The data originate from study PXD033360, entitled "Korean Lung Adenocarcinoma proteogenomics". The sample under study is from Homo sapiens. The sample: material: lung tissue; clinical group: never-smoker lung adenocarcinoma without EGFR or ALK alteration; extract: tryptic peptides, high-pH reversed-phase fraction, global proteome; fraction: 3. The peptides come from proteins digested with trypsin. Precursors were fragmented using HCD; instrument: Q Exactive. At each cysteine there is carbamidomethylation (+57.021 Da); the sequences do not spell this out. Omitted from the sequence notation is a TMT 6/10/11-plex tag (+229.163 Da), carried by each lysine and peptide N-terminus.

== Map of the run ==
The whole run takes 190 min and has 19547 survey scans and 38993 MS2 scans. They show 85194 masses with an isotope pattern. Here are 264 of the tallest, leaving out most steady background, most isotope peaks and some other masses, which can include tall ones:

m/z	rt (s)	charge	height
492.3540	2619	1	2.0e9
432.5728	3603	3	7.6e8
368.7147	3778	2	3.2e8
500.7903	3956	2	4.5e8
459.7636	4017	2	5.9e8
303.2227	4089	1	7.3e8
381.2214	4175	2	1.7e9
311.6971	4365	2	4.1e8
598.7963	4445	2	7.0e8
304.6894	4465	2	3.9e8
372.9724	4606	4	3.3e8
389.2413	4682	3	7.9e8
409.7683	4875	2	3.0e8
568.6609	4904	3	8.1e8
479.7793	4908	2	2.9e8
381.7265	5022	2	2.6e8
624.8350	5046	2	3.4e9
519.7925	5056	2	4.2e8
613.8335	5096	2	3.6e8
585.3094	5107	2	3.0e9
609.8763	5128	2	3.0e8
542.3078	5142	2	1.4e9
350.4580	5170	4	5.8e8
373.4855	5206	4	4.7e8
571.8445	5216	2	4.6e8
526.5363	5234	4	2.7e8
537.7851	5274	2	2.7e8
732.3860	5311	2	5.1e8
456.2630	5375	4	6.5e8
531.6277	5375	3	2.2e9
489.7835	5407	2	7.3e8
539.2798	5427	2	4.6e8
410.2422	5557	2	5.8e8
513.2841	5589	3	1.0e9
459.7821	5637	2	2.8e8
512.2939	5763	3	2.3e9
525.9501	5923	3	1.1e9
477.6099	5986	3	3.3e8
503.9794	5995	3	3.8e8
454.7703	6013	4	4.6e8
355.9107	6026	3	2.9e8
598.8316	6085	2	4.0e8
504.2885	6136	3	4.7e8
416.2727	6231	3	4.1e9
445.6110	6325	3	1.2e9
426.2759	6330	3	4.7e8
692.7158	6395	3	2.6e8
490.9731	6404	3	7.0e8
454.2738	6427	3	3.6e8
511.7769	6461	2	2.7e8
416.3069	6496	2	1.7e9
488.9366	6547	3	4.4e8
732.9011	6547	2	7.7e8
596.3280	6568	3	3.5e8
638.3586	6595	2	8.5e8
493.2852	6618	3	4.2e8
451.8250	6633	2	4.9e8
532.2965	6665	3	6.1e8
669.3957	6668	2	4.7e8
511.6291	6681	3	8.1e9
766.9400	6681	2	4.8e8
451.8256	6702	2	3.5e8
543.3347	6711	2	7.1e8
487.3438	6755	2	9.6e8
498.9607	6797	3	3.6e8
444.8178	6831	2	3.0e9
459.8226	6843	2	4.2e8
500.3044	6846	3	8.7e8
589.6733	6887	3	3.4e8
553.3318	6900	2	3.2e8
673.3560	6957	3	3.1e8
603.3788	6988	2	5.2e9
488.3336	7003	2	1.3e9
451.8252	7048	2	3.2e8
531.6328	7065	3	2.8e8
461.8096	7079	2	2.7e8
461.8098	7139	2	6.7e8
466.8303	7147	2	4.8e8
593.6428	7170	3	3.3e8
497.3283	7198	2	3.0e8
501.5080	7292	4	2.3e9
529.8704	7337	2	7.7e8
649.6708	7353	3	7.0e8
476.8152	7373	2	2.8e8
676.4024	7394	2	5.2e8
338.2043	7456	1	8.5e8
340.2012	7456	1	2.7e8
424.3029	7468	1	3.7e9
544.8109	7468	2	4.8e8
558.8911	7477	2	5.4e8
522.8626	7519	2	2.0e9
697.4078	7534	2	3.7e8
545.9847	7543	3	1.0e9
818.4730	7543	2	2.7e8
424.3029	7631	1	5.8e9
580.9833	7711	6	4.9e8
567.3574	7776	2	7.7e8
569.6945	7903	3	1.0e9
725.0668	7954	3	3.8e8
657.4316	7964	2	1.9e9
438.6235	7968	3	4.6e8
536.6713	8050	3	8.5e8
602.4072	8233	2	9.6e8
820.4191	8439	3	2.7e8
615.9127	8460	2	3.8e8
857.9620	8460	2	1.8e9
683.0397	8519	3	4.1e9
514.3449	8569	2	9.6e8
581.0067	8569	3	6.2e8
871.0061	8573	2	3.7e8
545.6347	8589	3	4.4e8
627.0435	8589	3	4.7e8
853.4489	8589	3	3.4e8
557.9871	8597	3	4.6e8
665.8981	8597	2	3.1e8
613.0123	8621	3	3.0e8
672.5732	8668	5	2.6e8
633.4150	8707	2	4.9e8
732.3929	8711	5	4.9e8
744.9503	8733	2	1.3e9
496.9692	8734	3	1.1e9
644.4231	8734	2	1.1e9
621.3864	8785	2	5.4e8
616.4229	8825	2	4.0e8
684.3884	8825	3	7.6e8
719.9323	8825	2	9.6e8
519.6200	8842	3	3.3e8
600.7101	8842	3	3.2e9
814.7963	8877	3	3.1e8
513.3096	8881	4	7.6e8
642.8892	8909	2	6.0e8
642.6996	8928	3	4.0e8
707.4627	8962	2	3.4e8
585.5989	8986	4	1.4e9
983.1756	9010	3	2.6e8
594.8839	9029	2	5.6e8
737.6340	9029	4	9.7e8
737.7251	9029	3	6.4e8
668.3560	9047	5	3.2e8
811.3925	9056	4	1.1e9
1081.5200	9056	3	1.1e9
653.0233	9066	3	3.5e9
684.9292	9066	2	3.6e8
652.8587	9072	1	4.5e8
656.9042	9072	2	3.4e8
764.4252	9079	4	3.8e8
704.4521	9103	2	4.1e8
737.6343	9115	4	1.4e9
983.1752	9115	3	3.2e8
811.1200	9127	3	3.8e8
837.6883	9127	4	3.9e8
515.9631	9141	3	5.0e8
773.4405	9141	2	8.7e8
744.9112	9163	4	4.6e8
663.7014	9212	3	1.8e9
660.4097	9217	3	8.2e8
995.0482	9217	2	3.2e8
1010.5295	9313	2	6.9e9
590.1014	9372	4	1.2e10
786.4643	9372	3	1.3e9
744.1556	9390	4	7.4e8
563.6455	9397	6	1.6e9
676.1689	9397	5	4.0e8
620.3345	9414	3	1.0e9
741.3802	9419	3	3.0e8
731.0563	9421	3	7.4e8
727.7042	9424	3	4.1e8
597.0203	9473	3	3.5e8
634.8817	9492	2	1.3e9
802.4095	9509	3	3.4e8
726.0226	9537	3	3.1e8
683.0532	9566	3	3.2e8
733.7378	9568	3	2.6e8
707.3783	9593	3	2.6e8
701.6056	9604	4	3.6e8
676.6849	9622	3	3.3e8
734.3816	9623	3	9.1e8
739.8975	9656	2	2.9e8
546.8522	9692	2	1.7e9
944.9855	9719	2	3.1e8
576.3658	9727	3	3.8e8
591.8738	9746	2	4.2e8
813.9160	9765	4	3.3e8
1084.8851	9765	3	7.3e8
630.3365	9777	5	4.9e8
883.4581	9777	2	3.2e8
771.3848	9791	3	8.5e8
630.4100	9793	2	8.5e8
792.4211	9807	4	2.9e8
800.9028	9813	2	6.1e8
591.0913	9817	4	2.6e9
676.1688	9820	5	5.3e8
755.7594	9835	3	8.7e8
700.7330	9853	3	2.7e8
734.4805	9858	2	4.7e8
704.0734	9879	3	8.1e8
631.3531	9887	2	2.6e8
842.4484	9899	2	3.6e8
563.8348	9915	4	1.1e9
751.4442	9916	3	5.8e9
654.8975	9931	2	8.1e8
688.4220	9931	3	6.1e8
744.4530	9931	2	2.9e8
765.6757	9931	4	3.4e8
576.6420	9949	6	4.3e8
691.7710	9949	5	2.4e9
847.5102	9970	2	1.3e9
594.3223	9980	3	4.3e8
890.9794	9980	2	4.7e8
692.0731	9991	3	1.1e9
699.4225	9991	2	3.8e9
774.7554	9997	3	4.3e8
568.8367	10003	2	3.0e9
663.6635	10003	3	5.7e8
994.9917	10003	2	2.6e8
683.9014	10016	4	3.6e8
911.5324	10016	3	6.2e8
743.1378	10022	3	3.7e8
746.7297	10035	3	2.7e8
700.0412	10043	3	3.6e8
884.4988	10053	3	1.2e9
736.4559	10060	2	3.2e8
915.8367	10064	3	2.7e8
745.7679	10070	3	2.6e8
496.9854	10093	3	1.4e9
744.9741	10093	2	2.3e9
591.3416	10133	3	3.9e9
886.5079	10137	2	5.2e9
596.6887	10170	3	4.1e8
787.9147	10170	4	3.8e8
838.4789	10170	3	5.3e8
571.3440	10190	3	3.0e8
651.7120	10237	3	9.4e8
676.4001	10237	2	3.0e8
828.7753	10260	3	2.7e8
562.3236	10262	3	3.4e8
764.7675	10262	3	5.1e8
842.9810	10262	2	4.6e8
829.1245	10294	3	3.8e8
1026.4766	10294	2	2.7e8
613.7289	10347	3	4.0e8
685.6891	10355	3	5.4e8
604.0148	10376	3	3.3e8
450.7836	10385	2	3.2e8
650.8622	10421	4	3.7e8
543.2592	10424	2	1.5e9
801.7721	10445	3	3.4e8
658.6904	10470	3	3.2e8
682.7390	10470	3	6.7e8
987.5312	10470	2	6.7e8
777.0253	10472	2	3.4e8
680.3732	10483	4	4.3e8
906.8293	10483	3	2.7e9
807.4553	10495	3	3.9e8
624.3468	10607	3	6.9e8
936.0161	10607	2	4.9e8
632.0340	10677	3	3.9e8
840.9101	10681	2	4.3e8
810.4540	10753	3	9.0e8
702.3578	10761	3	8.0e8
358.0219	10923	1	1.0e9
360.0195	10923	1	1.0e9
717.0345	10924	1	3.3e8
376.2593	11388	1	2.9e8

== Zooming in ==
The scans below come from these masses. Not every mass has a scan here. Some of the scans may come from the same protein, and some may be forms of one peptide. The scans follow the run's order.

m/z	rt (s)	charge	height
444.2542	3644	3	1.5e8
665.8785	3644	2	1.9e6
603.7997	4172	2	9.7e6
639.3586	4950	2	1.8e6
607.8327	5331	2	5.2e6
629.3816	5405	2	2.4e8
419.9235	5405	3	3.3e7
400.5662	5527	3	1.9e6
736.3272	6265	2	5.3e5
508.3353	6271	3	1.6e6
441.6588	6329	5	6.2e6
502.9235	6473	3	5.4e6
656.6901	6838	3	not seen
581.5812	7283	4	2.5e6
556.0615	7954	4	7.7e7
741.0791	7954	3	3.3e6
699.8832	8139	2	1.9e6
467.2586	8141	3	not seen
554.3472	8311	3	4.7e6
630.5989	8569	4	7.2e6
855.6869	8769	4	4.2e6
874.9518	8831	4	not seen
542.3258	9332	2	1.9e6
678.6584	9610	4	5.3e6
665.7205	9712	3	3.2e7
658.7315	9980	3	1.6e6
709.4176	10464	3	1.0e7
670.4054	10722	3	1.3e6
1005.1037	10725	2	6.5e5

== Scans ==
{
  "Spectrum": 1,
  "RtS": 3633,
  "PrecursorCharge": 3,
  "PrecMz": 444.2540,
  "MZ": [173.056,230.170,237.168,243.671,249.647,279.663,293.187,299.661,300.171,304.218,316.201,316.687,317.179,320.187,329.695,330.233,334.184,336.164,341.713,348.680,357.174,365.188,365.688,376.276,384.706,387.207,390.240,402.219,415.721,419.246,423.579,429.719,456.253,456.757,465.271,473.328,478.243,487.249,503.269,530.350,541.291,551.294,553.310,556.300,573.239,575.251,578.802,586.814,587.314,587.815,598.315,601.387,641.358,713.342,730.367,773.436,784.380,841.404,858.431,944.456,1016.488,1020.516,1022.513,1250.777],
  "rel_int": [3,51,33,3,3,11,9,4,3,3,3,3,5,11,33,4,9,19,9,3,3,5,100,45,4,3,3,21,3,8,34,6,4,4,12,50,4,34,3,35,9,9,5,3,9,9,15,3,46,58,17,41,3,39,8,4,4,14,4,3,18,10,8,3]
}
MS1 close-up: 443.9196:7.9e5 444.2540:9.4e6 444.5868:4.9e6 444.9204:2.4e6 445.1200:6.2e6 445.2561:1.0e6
Peaks accounted for: [(173.056, "int(GD)"), (230.170, "intact tag"), (237.168, "y2 2+"), (279.663, "b3 2+"), (299.661, "b4-NH3 2+"), (357.174, "b5-NH3 2+"), (365.688, "b5 2+"), (376.276, "y1"), (402.219, "b2"), (429.719, "b7 2+"), (456.757, "y7-NH3 2+"), (465.271, "y7 2+"), (473.328, "y2"), (478.243, "b8 2+"), (530.350, "y3"), (541.291, "b3-NH3"), (598.315, "b4-NH3"), (601.387, "y4"), (713.342, "b5-NH3"), (730.367, "b5"), (773.436, "y6"), (784.380, "b6-NH3"), (841.404, "b7-NH3"), (858.431, "b7")]
Best match: GDRGDAGPK
Probability: 99%

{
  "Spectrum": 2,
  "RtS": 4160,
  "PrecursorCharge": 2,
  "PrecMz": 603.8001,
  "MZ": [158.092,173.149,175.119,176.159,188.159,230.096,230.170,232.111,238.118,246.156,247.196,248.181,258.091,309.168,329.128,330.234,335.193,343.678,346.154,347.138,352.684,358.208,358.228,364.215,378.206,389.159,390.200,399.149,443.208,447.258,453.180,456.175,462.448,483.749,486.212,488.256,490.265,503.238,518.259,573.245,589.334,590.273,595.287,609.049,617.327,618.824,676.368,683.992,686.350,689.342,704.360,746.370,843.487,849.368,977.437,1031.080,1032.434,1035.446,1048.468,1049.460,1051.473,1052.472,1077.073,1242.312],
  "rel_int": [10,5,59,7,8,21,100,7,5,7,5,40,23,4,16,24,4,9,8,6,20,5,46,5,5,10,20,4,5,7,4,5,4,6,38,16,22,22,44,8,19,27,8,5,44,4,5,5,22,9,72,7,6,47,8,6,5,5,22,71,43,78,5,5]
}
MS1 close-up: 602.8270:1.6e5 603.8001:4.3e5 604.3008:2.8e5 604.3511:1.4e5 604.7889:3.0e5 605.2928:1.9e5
Peaks accounted for: [(158.092, "y1-NH3"), (175.119, "y1"), (230.096, "int(PC-CO)"), (230.170, "intact tag"), (246.156, "y2"), (258.091, "int(PC)"), (329.128, "int(PCA)"), (330.234, "a1"), (347.138, "int(CVS)"), (358.228, "b1"), (389.159, "y3-NH3"), (486.212, "y4-NH3"), (490.265, "a2"), (503.238, "y4"), (518.259, "b2"), (573.245, "y5-NH3"), (589.334, "a3"), (590.273, "y5"), (595.287, "precursor-NH3 2+"), (617.327, "b3"), (676.368, "a4"), (686.350, "b4-H2O"), (689.342, "y6"), (704.360, "b4"), (849.368, "y7")]
Best match: QCVSPCAR
Probability: 99%

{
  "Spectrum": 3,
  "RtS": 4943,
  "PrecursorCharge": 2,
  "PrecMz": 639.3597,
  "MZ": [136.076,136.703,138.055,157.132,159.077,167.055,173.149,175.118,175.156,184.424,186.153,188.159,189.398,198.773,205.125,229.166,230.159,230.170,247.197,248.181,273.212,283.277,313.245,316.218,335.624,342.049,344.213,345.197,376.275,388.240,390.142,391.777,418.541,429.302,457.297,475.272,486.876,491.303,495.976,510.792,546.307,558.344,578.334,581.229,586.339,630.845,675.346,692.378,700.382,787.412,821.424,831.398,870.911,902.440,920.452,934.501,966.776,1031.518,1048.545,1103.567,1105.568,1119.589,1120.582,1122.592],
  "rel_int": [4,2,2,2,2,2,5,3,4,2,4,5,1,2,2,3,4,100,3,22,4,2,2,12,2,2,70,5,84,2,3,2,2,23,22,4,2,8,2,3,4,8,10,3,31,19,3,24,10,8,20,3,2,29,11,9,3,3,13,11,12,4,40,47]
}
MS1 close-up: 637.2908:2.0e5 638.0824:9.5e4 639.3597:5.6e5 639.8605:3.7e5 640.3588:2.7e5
Peaks accounted for: [(230.170, "intact tag"), (316.218, "a1"), (344.213, "b1"), (376.275, "y1"), (429.302, "a2"), (457.297, "b2"), (491.303, "y2"), (558.344, "a3"), (578.334, "y3"), (586.339, "b3"), (630.845, "precursor-NH3 2+"), (675.346, "y4-NH3"), (692.378, "y4"), (700.382, "b4"), (787.412, "b5"), (821.424, "y5"), (902.440, "b6"), (934.501, "y6")]
Best match: NIENSDK
Probability: 99%

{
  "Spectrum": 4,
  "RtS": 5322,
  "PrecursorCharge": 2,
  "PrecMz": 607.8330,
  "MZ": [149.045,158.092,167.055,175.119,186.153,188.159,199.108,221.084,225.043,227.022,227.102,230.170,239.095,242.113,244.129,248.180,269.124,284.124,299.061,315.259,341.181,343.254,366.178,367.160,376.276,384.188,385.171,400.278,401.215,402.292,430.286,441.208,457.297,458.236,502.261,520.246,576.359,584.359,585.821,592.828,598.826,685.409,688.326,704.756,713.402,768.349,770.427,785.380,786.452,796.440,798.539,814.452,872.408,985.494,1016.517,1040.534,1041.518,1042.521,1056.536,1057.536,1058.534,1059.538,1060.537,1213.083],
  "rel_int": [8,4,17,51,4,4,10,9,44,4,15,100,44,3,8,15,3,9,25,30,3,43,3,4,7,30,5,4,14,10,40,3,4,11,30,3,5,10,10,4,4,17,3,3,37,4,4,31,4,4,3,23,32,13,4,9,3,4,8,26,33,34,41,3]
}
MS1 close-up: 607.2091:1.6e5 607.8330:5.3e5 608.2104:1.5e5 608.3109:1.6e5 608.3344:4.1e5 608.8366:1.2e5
Peaks accounted for: [(158.092, "y1-NH3"), (175.119, "y1"), (199.108, "int(TP)"), (227.102, "int(PE)"), (230.170, "intact tag"), (242.113, "int(SPG)"), (284.124, "int(PGE)"), (315.259, "a1"), (343.254, "b1"), (384.188, "y3-NH3"), (385.171, "int(PGET)"), (401.215, "y3"), (402.292, "a2"), (430.286, "b2"), (502.261, "y4"), (584.359, "b4"), (598.826, "precursor-H2O 2+"), (685.409, "a5"), (688.326, "y6"), (713.402, "b5"), (768.349, "y7-NH3"), (785.380, "y7"), (786.452, "a6"), (796.440, "b6-H2O"), (814.452, "b6"), (872.408, "y8")]
Best match: LSPGETPER
Probability: 99%

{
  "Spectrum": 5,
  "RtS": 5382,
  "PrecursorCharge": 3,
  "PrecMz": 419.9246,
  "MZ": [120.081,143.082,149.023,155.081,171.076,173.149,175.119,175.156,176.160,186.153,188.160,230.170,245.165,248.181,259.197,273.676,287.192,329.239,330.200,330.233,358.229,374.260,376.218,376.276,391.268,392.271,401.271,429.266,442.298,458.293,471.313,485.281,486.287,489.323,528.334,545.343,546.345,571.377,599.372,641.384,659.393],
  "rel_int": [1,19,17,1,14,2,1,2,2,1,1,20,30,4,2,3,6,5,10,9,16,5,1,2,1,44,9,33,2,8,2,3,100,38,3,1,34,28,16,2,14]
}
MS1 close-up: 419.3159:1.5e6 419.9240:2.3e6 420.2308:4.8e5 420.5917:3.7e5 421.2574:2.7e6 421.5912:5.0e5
Peaks accounted for: [(143.082, "int(AA)"), (171.076, "int(P(ox)G)"), (230.170, "intact tag"), (245.165, "y2 2+"), (259.197, "a1"), (273.676, "y3 2+"), (287.192, "b1"), (330.200, "y4 2+"), (330.233, "a2"), (358.229, "b2"), (376.276, "y1"), (401.271, "a3"), (429.266, "b3"), (458.293, "a4"), (471.313, "y2-H2O"), (486.287, "b4"), (489.323, "y2"), (528.334, "y3-H2O"), (546.345, "y3"), (571.377, "a5"), (599.372, "b5"), (641.384, "y4-H2O"), (659.393, "y4")]
Best match: GAAGLP(ox)GP(ox)K
Probability: 90%

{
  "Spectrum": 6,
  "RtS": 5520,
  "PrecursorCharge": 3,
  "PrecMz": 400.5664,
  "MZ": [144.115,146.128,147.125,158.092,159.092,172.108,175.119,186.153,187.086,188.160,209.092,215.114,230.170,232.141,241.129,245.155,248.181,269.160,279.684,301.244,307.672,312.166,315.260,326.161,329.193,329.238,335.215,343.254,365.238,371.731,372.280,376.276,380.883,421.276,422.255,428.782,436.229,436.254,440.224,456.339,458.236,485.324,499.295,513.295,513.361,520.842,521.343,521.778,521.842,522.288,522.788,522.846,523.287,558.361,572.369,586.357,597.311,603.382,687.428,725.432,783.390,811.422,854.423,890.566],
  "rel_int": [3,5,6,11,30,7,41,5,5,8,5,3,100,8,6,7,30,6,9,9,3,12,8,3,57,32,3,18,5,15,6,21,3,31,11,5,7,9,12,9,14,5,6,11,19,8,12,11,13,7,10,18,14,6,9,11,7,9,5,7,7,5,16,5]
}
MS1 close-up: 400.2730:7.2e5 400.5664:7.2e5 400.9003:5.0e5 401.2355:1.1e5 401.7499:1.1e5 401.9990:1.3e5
Peaks accounted for: [(158.092, "y1-NH3"), (159.092, "immonium W"), (175.119, "y1"), (215.114, "y2-NH3"), (230.170, "intact tag"), (232.141, "y2"), (301.244, "a1"), (307.672, "y5 2+"), (312.166, "y3-NH3"), (329.193, "y3"), (329.238, "b1"), (371.731, "b4 2+"), (372.280, "a2"), (436.229, "y7 2+"), (436.254, "b5 2+"), (440.224, "y4-H2O"), (458.236, "y4"), (513.295, "b7 2+"), (558.361, "a3"), (586.357, "b3"), (597.311, "y5-NH3"), (725.432, "b4-NH3"), (783.390, "y6-NH3"), (854.423, "y7-NH3")]
Best match: VAWREPGR
Probability: 99%

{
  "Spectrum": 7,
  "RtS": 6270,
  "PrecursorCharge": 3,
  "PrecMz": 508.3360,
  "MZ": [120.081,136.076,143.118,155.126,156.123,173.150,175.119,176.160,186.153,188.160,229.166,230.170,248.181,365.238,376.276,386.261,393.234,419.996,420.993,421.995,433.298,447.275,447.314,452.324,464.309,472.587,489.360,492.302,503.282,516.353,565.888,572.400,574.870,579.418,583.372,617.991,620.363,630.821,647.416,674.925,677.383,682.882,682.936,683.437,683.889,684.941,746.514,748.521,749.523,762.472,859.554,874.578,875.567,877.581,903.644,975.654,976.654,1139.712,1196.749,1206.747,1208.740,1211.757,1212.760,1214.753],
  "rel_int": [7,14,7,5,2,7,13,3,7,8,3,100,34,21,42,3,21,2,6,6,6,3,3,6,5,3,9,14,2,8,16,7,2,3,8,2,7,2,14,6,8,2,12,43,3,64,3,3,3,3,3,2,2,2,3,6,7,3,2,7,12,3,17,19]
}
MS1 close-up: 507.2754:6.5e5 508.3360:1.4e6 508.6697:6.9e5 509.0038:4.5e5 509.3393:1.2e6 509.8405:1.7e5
Peaks accounted for: [(136.076, "immonium Y"), (230.170, "intact tag"), (365.238, "a1"), (376.276, "y1"), (393.234, "b1"), (452.324, "y4 2+"), (464.309, "a2"), (492.302, "b2"), (516.353, "y5 2+"), (565.888, "y6 2+"), (620.363, "b3"), (677.383, "b4"), (903.644, "y4")]
Best match: YVQGLKK
Probability: 95%

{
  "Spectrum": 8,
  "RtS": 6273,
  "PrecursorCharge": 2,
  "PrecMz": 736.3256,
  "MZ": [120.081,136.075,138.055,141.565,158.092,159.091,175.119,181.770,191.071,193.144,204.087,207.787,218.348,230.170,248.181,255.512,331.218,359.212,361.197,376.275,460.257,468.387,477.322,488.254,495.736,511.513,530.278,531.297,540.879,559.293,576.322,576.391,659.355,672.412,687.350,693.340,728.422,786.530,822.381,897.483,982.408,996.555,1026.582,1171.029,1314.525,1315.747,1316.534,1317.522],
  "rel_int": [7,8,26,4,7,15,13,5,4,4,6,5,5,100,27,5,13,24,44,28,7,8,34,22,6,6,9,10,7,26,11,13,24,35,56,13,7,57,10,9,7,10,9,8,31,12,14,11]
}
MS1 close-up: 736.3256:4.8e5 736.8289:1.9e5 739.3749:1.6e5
Peaks accounted for: [(136.075, "immonium Y"), (158.092, "y1-NH3"), (159.091, "immonium W"), (175.119, "y1"), (230.170, "intact tag"), (331.218, "a1"), (359.212, "b1"), (361.197, "y2"), (530.278, "b3"), (693.340, "b4"), (822.381, "b5"), (982.408, "b6")]
Best match: ENGYECEWR
Probability: 99%
Probable second peptide in the scan: EEAQPIVTK/2 at m/z 736.94, with y1 376.275, y2 477.322, b2 488.254, b3 559.293, y3 576.391, b4 687.350, y5 786.530, b6 897.483, b7 996.555

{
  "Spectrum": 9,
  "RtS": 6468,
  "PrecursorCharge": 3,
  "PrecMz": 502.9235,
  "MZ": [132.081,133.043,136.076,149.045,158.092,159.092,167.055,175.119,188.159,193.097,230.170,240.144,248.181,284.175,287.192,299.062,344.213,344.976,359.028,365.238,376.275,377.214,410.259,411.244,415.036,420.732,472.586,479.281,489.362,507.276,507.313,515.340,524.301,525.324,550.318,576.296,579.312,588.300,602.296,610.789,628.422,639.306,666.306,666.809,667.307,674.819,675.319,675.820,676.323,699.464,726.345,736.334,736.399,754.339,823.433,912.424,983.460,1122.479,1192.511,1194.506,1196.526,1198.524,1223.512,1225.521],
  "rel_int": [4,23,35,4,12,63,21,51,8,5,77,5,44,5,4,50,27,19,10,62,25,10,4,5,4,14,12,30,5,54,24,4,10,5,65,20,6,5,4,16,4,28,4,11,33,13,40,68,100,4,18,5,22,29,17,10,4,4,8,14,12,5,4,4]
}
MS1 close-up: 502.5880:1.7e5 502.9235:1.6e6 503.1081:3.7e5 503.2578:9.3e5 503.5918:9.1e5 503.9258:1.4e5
Peaks accounted for: no assignments
Best match: not identified

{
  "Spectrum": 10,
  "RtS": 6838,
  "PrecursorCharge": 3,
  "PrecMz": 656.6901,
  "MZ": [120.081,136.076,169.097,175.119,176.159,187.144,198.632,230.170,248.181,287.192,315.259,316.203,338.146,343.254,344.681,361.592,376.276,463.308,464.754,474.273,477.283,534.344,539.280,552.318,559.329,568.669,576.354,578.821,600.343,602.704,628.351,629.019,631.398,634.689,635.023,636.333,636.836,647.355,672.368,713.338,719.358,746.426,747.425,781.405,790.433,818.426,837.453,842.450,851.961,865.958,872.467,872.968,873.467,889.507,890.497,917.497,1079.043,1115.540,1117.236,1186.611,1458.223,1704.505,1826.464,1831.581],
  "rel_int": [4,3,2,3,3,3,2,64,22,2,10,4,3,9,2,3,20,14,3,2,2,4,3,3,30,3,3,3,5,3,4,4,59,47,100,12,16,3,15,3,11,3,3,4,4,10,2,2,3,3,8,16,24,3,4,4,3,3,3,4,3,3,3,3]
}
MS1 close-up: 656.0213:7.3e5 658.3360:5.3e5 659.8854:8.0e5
Peaks accounted for: no assignments
Best match: no peptide assigned

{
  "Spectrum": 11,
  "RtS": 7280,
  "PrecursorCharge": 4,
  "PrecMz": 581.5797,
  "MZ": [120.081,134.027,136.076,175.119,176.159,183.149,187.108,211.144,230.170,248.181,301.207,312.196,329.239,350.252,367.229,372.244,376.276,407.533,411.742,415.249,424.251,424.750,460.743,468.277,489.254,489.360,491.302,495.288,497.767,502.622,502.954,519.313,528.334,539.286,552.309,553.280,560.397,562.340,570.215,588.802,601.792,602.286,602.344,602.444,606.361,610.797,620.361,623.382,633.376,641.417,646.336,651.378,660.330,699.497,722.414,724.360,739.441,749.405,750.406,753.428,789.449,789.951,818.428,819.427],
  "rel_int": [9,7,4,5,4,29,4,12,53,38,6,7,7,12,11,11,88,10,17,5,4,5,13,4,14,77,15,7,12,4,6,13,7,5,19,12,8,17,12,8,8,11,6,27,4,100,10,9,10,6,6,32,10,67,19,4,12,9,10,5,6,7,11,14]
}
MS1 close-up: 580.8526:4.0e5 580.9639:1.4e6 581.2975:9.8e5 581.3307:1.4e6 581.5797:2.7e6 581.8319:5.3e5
Peaks accounted for: [(230.170, "intact tag"), (350.252, "y4 2+"), (367.229, "b1"), (376.276, "y1"), (424.251, "b2"), (489.360, "y2"), (495.288, "b3"), (552.309, "b4"), (602.444, "y3"), (623.382, "a5"), (651.378, "b5"), (699.497, "y4"), (722.414, "b6")]
Best match: HGAGVAM(ox)DGQDVQLPLLK
Probability: 90%

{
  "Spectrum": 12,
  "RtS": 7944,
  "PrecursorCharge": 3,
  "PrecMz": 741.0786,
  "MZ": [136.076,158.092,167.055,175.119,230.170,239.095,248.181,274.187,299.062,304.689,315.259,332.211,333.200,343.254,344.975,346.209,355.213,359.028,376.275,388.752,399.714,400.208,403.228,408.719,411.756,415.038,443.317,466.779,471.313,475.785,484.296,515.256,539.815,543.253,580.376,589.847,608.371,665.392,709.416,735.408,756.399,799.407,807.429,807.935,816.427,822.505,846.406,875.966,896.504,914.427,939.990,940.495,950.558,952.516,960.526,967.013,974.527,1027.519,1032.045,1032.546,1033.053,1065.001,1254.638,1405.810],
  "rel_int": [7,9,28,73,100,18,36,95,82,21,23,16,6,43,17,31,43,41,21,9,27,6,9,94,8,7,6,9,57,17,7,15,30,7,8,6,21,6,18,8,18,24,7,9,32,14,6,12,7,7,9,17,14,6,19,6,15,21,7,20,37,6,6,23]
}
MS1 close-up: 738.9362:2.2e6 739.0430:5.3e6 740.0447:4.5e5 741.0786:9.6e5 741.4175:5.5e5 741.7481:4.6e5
Peaks accounted for: [(158.092, "y1-NH3"), (175.119, "y1"), (230.170, "intact tag"), (274.187, "y2"), (304.689, "b3 2+"), (315.259, "a1"), (343.254, "b1"), (346.209, "b4-H2O 2+"), (355.213, "b4 2+"), (399.714, "y6-H2O 2+"), (400.208, "y6-NH3 2+"), (403.228, "y3"), (408.719, "y6 2+"), (411.756, "b5 2+"), (443.317, "a2"), (466.779, "b6-H2O 2+"), (471.313, "b2"), (475.785, "b6 2+"), (539.815, "b7 2+"), (543.253, "int(QREE)"), (580.376, "a3"), (608.371, "b3"), (709.416, "b4"), (735.408, "precursor-NH3 3+"), (799.407, "y6-NH3"), (807.429, "y13 2+"), (807.935, "y13 2+ isotope"), (816.427, "y6"), (822.505, "b5"), (875.966, "y14 2+"), (914.427, "y7-NH3"), (939.990, "y15 2+"), (940.495, "y15 2+ isotope"), (950.558, "b6"), (974.527, "b14 2+"), (1027.519, "y8-NH3"), (1254.638, "y10-NH3"), (1405.810, "b10")]
Best match: LQHTLQQVLDQREEVR
Probability: 99%

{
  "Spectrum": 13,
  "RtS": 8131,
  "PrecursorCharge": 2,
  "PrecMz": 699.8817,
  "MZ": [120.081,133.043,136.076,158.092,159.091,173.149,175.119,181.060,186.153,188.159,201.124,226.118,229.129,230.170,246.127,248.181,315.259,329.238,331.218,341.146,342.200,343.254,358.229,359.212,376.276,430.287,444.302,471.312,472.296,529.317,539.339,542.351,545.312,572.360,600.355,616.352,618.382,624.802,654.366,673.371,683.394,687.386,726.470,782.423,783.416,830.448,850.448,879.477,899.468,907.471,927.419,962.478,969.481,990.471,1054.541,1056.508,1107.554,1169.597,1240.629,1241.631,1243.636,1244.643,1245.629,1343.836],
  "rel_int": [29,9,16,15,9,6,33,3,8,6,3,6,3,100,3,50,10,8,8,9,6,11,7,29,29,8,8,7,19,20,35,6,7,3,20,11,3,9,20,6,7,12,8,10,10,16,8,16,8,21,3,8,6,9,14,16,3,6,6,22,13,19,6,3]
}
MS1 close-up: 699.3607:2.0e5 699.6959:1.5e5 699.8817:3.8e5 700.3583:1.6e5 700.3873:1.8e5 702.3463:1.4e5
Peaks accounted for: [(120.081, "immonium F"), (136.076, "immonium Y"), (158.092, "y1-NH3"), (175.119, "y1"), (229.129, "y2-NH3"), (230.170, "intact tag"), (315.259, "a1"), (343.254, "b1"), (430.287, "b2"), (616.352, "b4"), (687.386, "b5"), (783.416, "y7"), (850.448, "b6"), (879.477, "a7"), (907.471, "b7"), (969.481, "y9"), (1054.541, "b8"), (1056.508, "y10")]
Best match: LSGEAYGFVAR
Probability: 99%

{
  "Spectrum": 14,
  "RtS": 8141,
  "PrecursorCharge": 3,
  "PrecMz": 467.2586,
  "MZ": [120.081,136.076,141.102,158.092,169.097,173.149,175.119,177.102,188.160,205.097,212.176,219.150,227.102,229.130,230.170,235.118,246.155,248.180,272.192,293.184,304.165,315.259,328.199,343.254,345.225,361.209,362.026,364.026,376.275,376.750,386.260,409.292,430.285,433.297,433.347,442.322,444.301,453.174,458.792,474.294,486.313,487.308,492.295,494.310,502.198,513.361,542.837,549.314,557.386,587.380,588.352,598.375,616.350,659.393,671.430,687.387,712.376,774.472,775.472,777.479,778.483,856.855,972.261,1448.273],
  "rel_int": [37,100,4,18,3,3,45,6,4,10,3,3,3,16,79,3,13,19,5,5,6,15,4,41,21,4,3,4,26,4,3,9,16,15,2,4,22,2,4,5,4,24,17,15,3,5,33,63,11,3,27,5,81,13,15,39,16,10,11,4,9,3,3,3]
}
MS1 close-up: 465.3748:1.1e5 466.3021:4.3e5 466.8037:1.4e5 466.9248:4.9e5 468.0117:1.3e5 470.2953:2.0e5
Peaks accounted for: [(120.081, "immonium F"), (136.076, "immonium Y"), (158.092, "y1-NH3"), (175.119, "y1"), (177.102, "int(GF-CO)"), (205.097, "int(GF)"), (229.130, "y2-NH3"), (230.170, "intact tag"), (246.155, "y2"), (304.165, "int(GFV)"), (315.259, "a1"), (328.199, "y3-NH3"), (343.254, "b1"), (345.225, "y3"), (430.285, "b2"), (487.308, "b3"), (492.295, "y4"), (549.314, "y5"), (588.352, "a4"), (616.350, "b4"), (659.393, "a5"), (687.387, "b5"), (712.376, "y6")]
Best match: LSGEAYGFVAR as its M+1 isotope
Probability: 99%

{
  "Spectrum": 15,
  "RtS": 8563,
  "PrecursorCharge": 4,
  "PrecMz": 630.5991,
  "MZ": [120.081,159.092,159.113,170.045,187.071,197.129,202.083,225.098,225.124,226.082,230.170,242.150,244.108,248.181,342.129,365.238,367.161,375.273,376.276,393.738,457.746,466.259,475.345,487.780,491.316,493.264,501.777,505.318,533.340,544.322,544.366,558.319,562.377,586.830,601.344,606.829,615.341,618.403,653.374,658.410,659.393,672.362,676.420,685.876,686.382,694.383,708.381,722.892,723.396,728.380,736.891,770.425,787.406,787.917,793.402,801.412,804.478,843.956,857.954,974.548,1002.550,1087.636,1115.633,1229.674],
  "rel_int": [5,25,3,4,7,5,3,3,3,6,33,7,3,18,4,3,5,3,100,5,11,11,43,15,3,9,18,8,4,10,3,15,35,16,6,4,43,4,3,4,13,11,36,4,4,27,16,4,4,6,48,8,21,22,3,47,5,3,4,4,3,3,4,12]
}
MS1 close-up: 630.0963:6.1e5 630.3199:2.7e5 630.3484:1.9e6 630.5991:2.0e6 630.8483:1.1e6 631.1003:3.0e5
Peaks accounted for: [(120.081, "immonium F"), (159.092, "immonium W"), (187.071, "int(GE)"), (202.083, "int(NS)"), (230.170, "intact tag"), (242.150, "int(LQ)"), (244.108, "int(GW)"), (376.276, "y1"), (393.738, "y5-H2O 2+"), (457.746, "b5-NH3 2+"), (466.259, "b5 2+"), (475.345, "y2"), (493.264, "b6-NH3 2+"), (501.777, "b6 2+"), (533.340, "b2"), (544.366, "y3-H2O"), (558.319, "b7 2+"), (562.377, "y3"), (586.830, "b8 2+"), (606.829, "b9-NH3 2+"), (615.341, "b9 2+"), (653.374, "b3-NH3"), (658.410, "y4-H2O"), (659.393, "y4-NH3"), (676.420, "y4"), (708.381, "b10 2+"), (728.380, "b11-NH3 2+"), (736.891, "b11 2+"), (801.412, "b12 2+"), (804.478, "y5"), (857.954, "b13 2+"), (974.548, "a6"), (1002.550, "b6"), (1087.636, "a7"), (1115.633, "b7"), (1229.674, "b9")]
Best match: FRHFNALGGWGELQNSVK as its M+1 isotope
Probability: 99%

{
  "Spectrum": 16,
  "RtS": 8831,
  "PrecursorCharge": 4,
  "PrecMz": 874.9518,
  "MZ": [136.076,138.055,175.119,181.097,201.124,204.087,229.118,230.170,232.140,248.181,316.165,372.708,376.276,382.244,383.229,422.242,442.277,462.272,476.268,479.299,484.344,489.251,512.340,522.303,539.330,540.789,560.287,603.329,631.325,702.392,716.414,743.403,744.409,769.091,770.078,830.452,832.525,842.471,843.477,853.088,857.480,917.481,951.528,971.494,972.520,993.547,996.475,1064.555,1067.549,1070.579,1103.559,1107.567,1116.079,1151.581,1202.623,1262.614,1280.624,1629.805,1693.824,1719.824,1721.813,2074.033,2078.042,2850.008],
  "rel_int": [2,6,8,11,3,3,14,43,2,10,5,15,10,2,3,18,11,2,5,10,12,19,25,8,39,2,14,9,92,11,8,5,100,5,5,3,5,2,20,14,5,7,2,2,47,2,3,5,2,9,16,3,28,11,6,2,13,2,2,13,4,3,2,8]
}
Peaks accounted for: [(136.076, "immonium Y"), (175.119, "y1"), (201.124, "int(VE-CO)"), (229.118, "int(VE)"), (230.170, "intact tag"), (232.140, "y2"), (442.277, "y4"), (489.251, "b3"), (512.340, "int(PGK)"), (522.303, "y5-NH3"), (539.330, "y5"), (560.287, "b4"), (603.329, "a5"), (631.325, "b5"), (702.392, "y6"), (716.414, "a6"), (744.409, "b6"), (830.452, "y7"), (843.477, "b7"), (857.480, "b13 2+"), (917.481, "y8"), (972.520, "b8"), (1064.555, "y9"), (1103.559, "b9"), (1151.581, "y10"), (1202.623, "b10"), (1262.614, "y11-H2O"), (1280.624, "y11"), (1719.824, "y15-CH4SO")]
Best match: SGDAAIVEMVPGKPM(ox)CVESFSQYPPLGR
Probability: 90%

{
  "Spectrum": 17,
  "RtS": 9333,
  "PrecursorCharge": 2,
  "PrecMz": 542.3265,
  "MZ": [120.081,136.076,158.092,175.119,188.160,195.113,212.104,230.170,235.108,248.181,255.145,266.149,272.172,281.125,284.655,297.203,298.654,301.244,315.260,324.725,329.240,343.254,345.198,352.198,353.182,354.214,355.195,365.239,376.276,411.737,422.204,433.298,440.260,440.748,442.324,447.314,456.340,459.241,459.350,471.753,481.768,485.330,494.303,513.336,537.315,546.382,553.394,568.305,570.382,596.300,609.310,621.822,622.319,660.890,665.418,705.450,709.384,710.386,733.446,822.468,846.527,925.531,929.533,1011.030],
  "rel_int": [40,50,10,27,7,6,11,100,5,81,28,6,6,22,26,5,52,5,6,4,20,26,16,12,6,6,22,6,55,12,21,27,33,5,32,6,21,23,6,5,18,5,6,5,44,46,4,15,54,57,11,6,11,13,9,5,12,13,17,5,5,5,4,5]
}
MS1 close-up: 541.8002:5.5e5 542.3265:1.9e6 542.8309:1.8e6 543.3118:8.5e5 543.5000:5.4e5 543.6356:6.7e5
Peaks accounted for: no assignments
Best match: not identified

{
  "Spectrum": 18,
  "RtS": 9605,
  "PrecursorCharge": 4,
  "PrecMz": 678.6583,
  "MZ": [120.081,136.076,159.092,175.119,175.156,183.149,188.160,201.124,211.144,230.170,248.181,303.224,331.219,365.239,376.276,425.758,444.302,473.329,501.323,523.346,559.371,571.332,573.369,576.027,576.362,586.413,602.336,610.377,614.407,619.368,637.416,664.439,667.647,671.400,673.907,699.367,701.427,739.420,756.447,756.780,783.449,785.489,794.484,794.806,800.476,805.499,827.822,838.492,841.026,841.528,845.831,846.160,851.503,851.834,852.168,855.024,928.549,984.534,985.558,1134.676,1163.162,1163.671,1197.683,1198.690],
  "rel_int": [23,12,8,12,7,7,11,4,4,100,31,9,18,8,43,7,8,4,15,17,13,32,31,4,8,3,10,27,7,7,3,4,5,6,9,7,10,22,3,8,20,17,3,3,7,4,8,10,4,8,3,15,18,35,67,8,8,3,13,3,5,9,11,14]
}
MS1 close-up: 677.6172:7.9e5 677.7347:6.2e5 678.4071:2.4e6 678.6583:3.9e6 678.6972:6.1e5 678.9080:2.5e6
Peaks accounted for: [(120.081, "immonium F"), (183.149, "int(PI-CO)"), (201.124, "int(LS)"), (211.144, "int(PI)"), (230.170, "intact tag"), (303.224, "a1"), (331.219, "b1"), (376.276, "y1"), (444.302, "b2"), (473.329, "a3"), (501.323, "b3"), (523.346, "y2"), (571.332, "y7 2+"), (573.369, "b7 2+"), (576.027, "b12 3+"), (576.362, "b12 3+ isotope"), (586.413, "a4"), (610.377, "y3"), (614.407, "b4"), (673.907, "precursor-H2O 4+"), (739.420, "y4"), (756.447, "y16 3+"), (756.780, "y16 3+ isotope"), (783.449, "y11 2+"), (785.489, "b11 2+"), (838.492, "y5"), (855.024, "b12-NH3 2+"), (928.549, "b13-NH3 2+"), (985.558, "y6")]
Best match: TLGLSSKPIVDRFVESFK as its M+1 isotope
Probability: 99%

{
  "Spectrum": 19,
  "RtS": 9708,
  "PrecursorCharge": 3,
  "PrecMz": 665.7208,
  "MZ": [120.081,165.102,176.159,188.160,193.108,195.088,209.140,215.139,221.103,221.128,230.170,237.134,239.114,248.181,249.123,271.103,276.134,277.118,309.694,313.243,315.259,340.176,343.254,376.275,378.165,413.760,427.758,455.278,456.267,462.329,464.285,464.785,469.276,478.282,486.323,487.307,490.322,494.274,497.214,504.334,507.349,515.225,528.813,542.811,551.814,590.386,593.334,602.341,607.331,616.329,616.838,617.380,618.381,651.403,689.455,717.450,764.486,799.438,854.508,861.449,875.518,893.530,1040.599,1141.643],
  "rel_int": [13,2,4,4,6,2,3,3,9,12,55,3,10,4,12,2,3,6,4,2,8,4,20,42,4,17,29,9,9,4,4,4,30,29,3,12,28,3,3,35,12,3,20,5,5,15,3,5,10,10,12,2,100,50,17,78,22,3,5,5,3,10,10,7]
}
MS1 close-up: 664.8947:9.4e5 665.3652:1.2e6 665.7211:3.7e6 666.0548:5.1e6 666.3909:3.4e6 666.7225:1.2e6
Peaks accounted for: [(120.081, "immonium F"), (209.140, "int(VH-CO)"), (221.103, "int(HT-H2O)"), (221.128, "int(TF-CO)"), (230.170, "intact tag"), (237.134, "int(VH)"), (239.114, "int(HT)"), (249.123, "int(TF)"), (276.134, "int(FQ)"), (277.118, "int(FE)"), (315.259, "a1"), (343.254, "b1"), (376.275, "y1"), (378.165, "int(TFE)"), (427.758, "b5 2+"), (462.329, "a2"), (469.276, "b6-H2O 2+"), (478.282, "b6 2+"), (486.323, "y2-H2O"), (487.307, "y2-NH3"), (490.322, "b2"), (504.334, "y2"), (515.225, "int(HTFE)"), (542.811, "b7-H2O 2+"), (551.814, "b7 2+"), (590.386, "a3"), (607.331, "b8-H2O 2+"), (618.381, "b3"), (651.403, "y3"), (689.455, "a4"), (717.450, "b4"), (764.486, "y4"), (854.508, "b5"), (875.518, "y5-H2O"), (893.530, "y5"), (1040.599, "y6"), (1141.643, "y7")]
Best match: LFQVHTFEIFQK
Probability: 99%

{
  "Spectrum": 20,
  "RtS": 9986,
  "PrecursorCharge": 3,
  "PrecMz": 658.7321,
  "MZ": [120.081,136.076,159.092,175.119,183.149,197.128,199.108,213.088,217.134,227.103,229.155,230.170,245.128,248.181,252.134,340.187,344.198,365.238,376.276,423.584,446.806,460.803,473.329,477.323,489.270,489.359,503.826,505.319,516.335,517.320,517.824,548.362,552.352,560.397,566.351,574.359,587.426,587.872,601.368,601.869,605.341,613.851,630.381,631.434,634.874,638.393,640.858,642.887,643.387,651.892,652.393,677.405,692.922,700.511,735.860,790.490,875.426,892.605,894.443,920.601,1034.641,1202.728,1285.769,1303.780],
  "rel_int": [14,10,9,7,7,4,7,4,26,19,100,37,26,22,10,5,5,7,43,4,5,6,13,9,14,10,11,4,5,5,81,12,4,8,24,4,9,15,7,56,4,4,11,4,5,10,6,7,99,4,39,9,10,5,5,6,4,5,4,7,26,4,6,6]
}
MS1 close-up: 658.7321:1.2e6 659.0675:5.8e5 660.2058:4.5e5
Peaks accounted for: [(120.081, "immonium F"), (136.076, "immonium Y"), (197.128, "int(VP)"), (217.134, "int(PF-CO)"), (229.155, "y2"), (230.170, "intact tag"), (245.128, "int(PF)"), (344.198, "int(VPF)"), (460.803, "b4 2+"), (517.824, "b5 2+"), (566.351, "b6 2+"), (587.426, "b1"), (601.869, "b7 2+"), (643.387, "b8-H2O 2+"), (652.393, "b8 2+"), (692.922, "b9-H2O 2+"), (700.511, "b2"), (892.605, "a4"), (920.601, "b4"), (1034.641, "b5"), (1202.728, "b7"), (1285.769, "b8-H2O"), (1303.780, "b8")]
Best match: KIGYNPATVPFVPI
Probability: 98%

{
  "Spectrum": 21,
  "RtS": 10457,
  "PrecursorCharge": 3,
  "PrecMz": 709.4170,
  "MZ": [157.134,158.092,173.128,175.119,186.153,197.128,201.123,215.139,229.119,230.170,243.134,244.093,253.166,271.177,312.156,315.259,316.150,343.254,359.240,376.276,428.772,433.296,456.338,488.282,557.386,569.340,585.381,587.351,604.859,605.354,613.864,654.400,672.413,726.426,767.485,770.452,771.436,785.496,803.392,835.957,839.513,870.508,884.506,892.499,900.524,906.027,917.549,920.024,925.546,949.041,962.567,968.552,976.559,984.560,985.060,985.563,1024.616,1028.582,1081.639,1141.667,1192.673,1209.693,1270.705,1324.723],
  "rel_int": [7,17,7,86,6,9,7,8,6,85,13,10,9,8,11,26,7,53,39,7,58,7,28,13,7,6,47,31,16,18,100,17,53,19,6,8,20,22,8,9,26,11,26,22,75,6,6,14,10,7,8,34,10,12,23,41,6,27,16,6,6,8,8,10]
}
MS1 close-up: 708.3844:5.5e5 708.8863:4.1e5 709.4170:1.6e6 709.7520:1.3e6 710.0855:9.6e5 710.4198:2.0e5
Peaks accounted for: [(158.092, "y1-NH3"), (173.128, "int(SL-CO)"), (175.119, "y1"), (201.123, "int(SL)"), (215.139, "int(LE-CO)"), (229.119, "int(LD)"), (230.170, "intact tag"), (243.134, "int(LE)"), (244.093, "int(DQ)"), (271.177, "y2-NH3"), (315.259, "a1"), (316.150, "int(SLD)"), (343.254, "b1"), (359.240, "y3"), (428.772, "y7 2+"), (456.338, "b2"), (488.282, "y4"), (557.386, "a3"), (569.340, "y5-H2O"), (585.381, "b3"), (587.351, "y5"), (604.859, "y10-H2O 2+"), (605.354, "y10-NH3 2+"), (613.864, "y10 2+"), (654.400, "b4-H2O"), (672.413, "b4"), (726.426, "y6-NH3"), (767.485, "b5-H2O"), (770.452, "b11 2+"), (771.436, "y13 2+"), (785.496, "b5"), (835.957, "y14 2+"), (839.513, "y7-NH3"), (884.506, "b13 2+"), (892.499, "y15 2+"), (900.524, "b6"), (920.024, "b14 2+"), (968.552, "y8-NH3"), (976.559, "b15 2+"), (1028.582, "b7"), (1081.639, "y9-NH3"), (1141.667, "b8"), (1209.693, "y10-NH3"), (1270.705, "b9"), (1324.723, "y11-NH3")]
Best match: LLESLDQLELRVEALR
Probability: 99%

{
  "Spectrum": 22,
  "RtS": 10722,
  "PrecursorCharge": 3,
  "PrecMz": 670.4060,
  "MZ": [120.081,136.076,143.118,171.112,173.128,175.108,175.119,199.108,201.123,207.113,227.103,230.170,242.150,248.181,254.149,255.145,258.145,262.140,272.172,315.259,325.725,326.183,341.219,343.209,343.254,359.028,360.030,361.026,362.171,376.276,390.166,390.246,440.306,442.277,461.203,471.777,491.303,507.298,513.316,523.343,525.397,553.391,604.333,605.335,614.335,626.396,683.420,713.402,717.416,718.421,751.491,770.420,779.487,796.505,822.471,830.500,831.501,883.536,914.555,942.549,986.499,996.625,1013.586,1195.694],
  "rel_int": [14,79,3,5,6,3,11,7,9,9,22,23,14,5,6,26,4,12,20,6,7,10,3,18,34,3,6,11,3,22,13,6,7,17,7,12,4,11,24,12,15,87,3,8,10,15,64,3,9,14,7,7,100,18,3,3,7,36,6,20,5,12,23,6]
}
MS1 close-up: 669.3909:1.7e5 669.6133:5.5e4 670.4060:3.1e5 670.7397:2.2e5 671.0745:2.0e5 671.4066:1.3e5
Peaks accounted for: [(136.076, "immonium Y"), (143.118, "int(LG-CO)"), (171.112, "int(LG)"), (173.128, "int(LS-CO)"), (175.119, "y1"), (199.108, "int(PE-CO)"), (201.123, "int(LS)"), (227.103, "int(PE)"), (230.170, "intact tag"), (242.150, "int(GLA)"), (255.145, "y2-NH3"), (258.145, "int(SLG)"), (272.172, "y2"), (315.259, "a1"), (326.183, "y3-NH3"), (341.219, "int(GLAV)"), (343.209, "y3"), (343.254, "b1"), (390.166, "int(PEY)"), (390.246, "y8-NH3 2+"), (440.306, "b2"), (442.277, "y4"), (461.203, "int(PEYA)"), (513.316, "y5"), (525.397, "a3"), (553.391, "b3"), (626.396, "y6"), (683.420, "y7"), (751.491, "a5"), (779.487, "b5"), (796.505, "y8"), (883.536, "y9"), (914.555, "a6"), (942.549, "b6"), (996.625, "y10"), (1013.586, "b7"), (1195.694, "b9-H2O")]
Best match: LPIPEYALSLGLAVAPR
Probability: 99%

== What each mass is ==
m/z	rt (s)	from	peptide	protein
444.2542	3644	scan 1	GDRGDAGPK	COL1A1
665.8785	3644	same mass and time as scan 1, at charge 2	GDRGDAGPK	COL1A1
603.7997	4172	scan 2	QCVSPCAR	VWF
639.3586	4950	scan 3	NIENSDK	BAG2
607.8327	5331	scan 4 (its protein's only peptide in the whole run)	LSPGETPER	PPP1R18 (rests on one peptide)
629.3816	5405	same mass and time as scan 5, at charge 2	GAAGLP(ox)GP(ox)K	COL1A1
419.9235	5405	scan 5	GAAGLP(ox)GP(ox)K	COL1A1
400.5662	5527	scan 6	VAWREPGR	VWF
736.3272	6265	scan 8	ENGYECEWR	VWF
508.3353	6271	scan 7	YVQGLKK	VWF
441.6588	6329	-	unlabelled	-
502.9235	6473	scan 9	unlabelled	-
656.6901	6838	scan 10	unlabelled	-
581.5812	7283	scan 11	HGAGVAM(ox)DGQDVQLPLLK	VWF
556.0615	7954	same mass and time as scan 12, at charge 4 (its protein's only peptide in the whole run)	LQHTLQQVLDQREEVR	DFFA (rests on one peptide)
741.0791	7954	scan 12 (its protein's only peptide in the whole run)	LQHTLQQVLDQREEVR	DFFA (rests on one peptide)
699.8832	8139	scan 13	LSGEAYGFVAR	VWF
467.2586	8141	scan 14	LSGEAYGFVAR as its M+1 isotope	VWF
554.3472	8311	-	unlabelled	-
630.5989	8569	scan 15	FRHFNALGGWGELQNSVK as its M+1 isotope	LTA4H
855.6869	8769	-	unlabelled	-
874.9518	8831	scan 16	SGDAAIVEMVPGKPM(ox)CVESFSQYPPLGR	EEF1A2
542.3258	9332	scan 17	unlabelled	-
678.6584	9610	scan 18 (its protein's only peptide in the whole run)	TLGLSSKPIVDRFVESFK as its M+1 isotope	SYNJ2 (rests on one peptide)
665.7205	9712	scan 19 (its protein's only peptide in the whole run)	LFQVHTFEIFQK	TMCO3 (rests on one peptide)
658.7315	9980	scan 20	KIGYNPATVPFVPI	EEF1A2
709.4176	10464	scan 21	LLESLDQLELRVEALR	BAG2
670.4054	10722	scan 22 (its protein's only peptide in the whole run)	LPIPEYALSLGLAVAPR	DDX10 (rests on one peptide)
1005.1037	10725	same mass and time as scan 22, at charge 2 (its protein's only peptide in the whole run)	LPIPEYALSLGLAVAPR	DDX10 (rests on one peptide)

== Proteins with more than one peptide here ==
- Scans 1 and 5: 2 peptides of Collagen alpha-1(I) chain (COL1A1, P02452). These scans cover residues 734-751 of its 1464 residues.
- Scans 2, 6, 7, 8, 11, 13 and 14: 6 peptides of von Willebrand factor (VWF, P04275). These scans cover residues 129-139, 303-310, 460-477, 640-647, 1137-1145 and 1400-1406 of its 2813 residues.
- Scans 3 and 21: 2 peptides of BAG family molecular chaperone regulator 2 (BAG2, O95816). These scans cover residues 28-43 and 180-186 of its 211 residues.
- Scans 16 and 20: 2 peptides of Elongation factor 1-alpha 2 (EEF1A2, Q05639). These scans cover residues 180-193 and 396-423 of its 463 residues.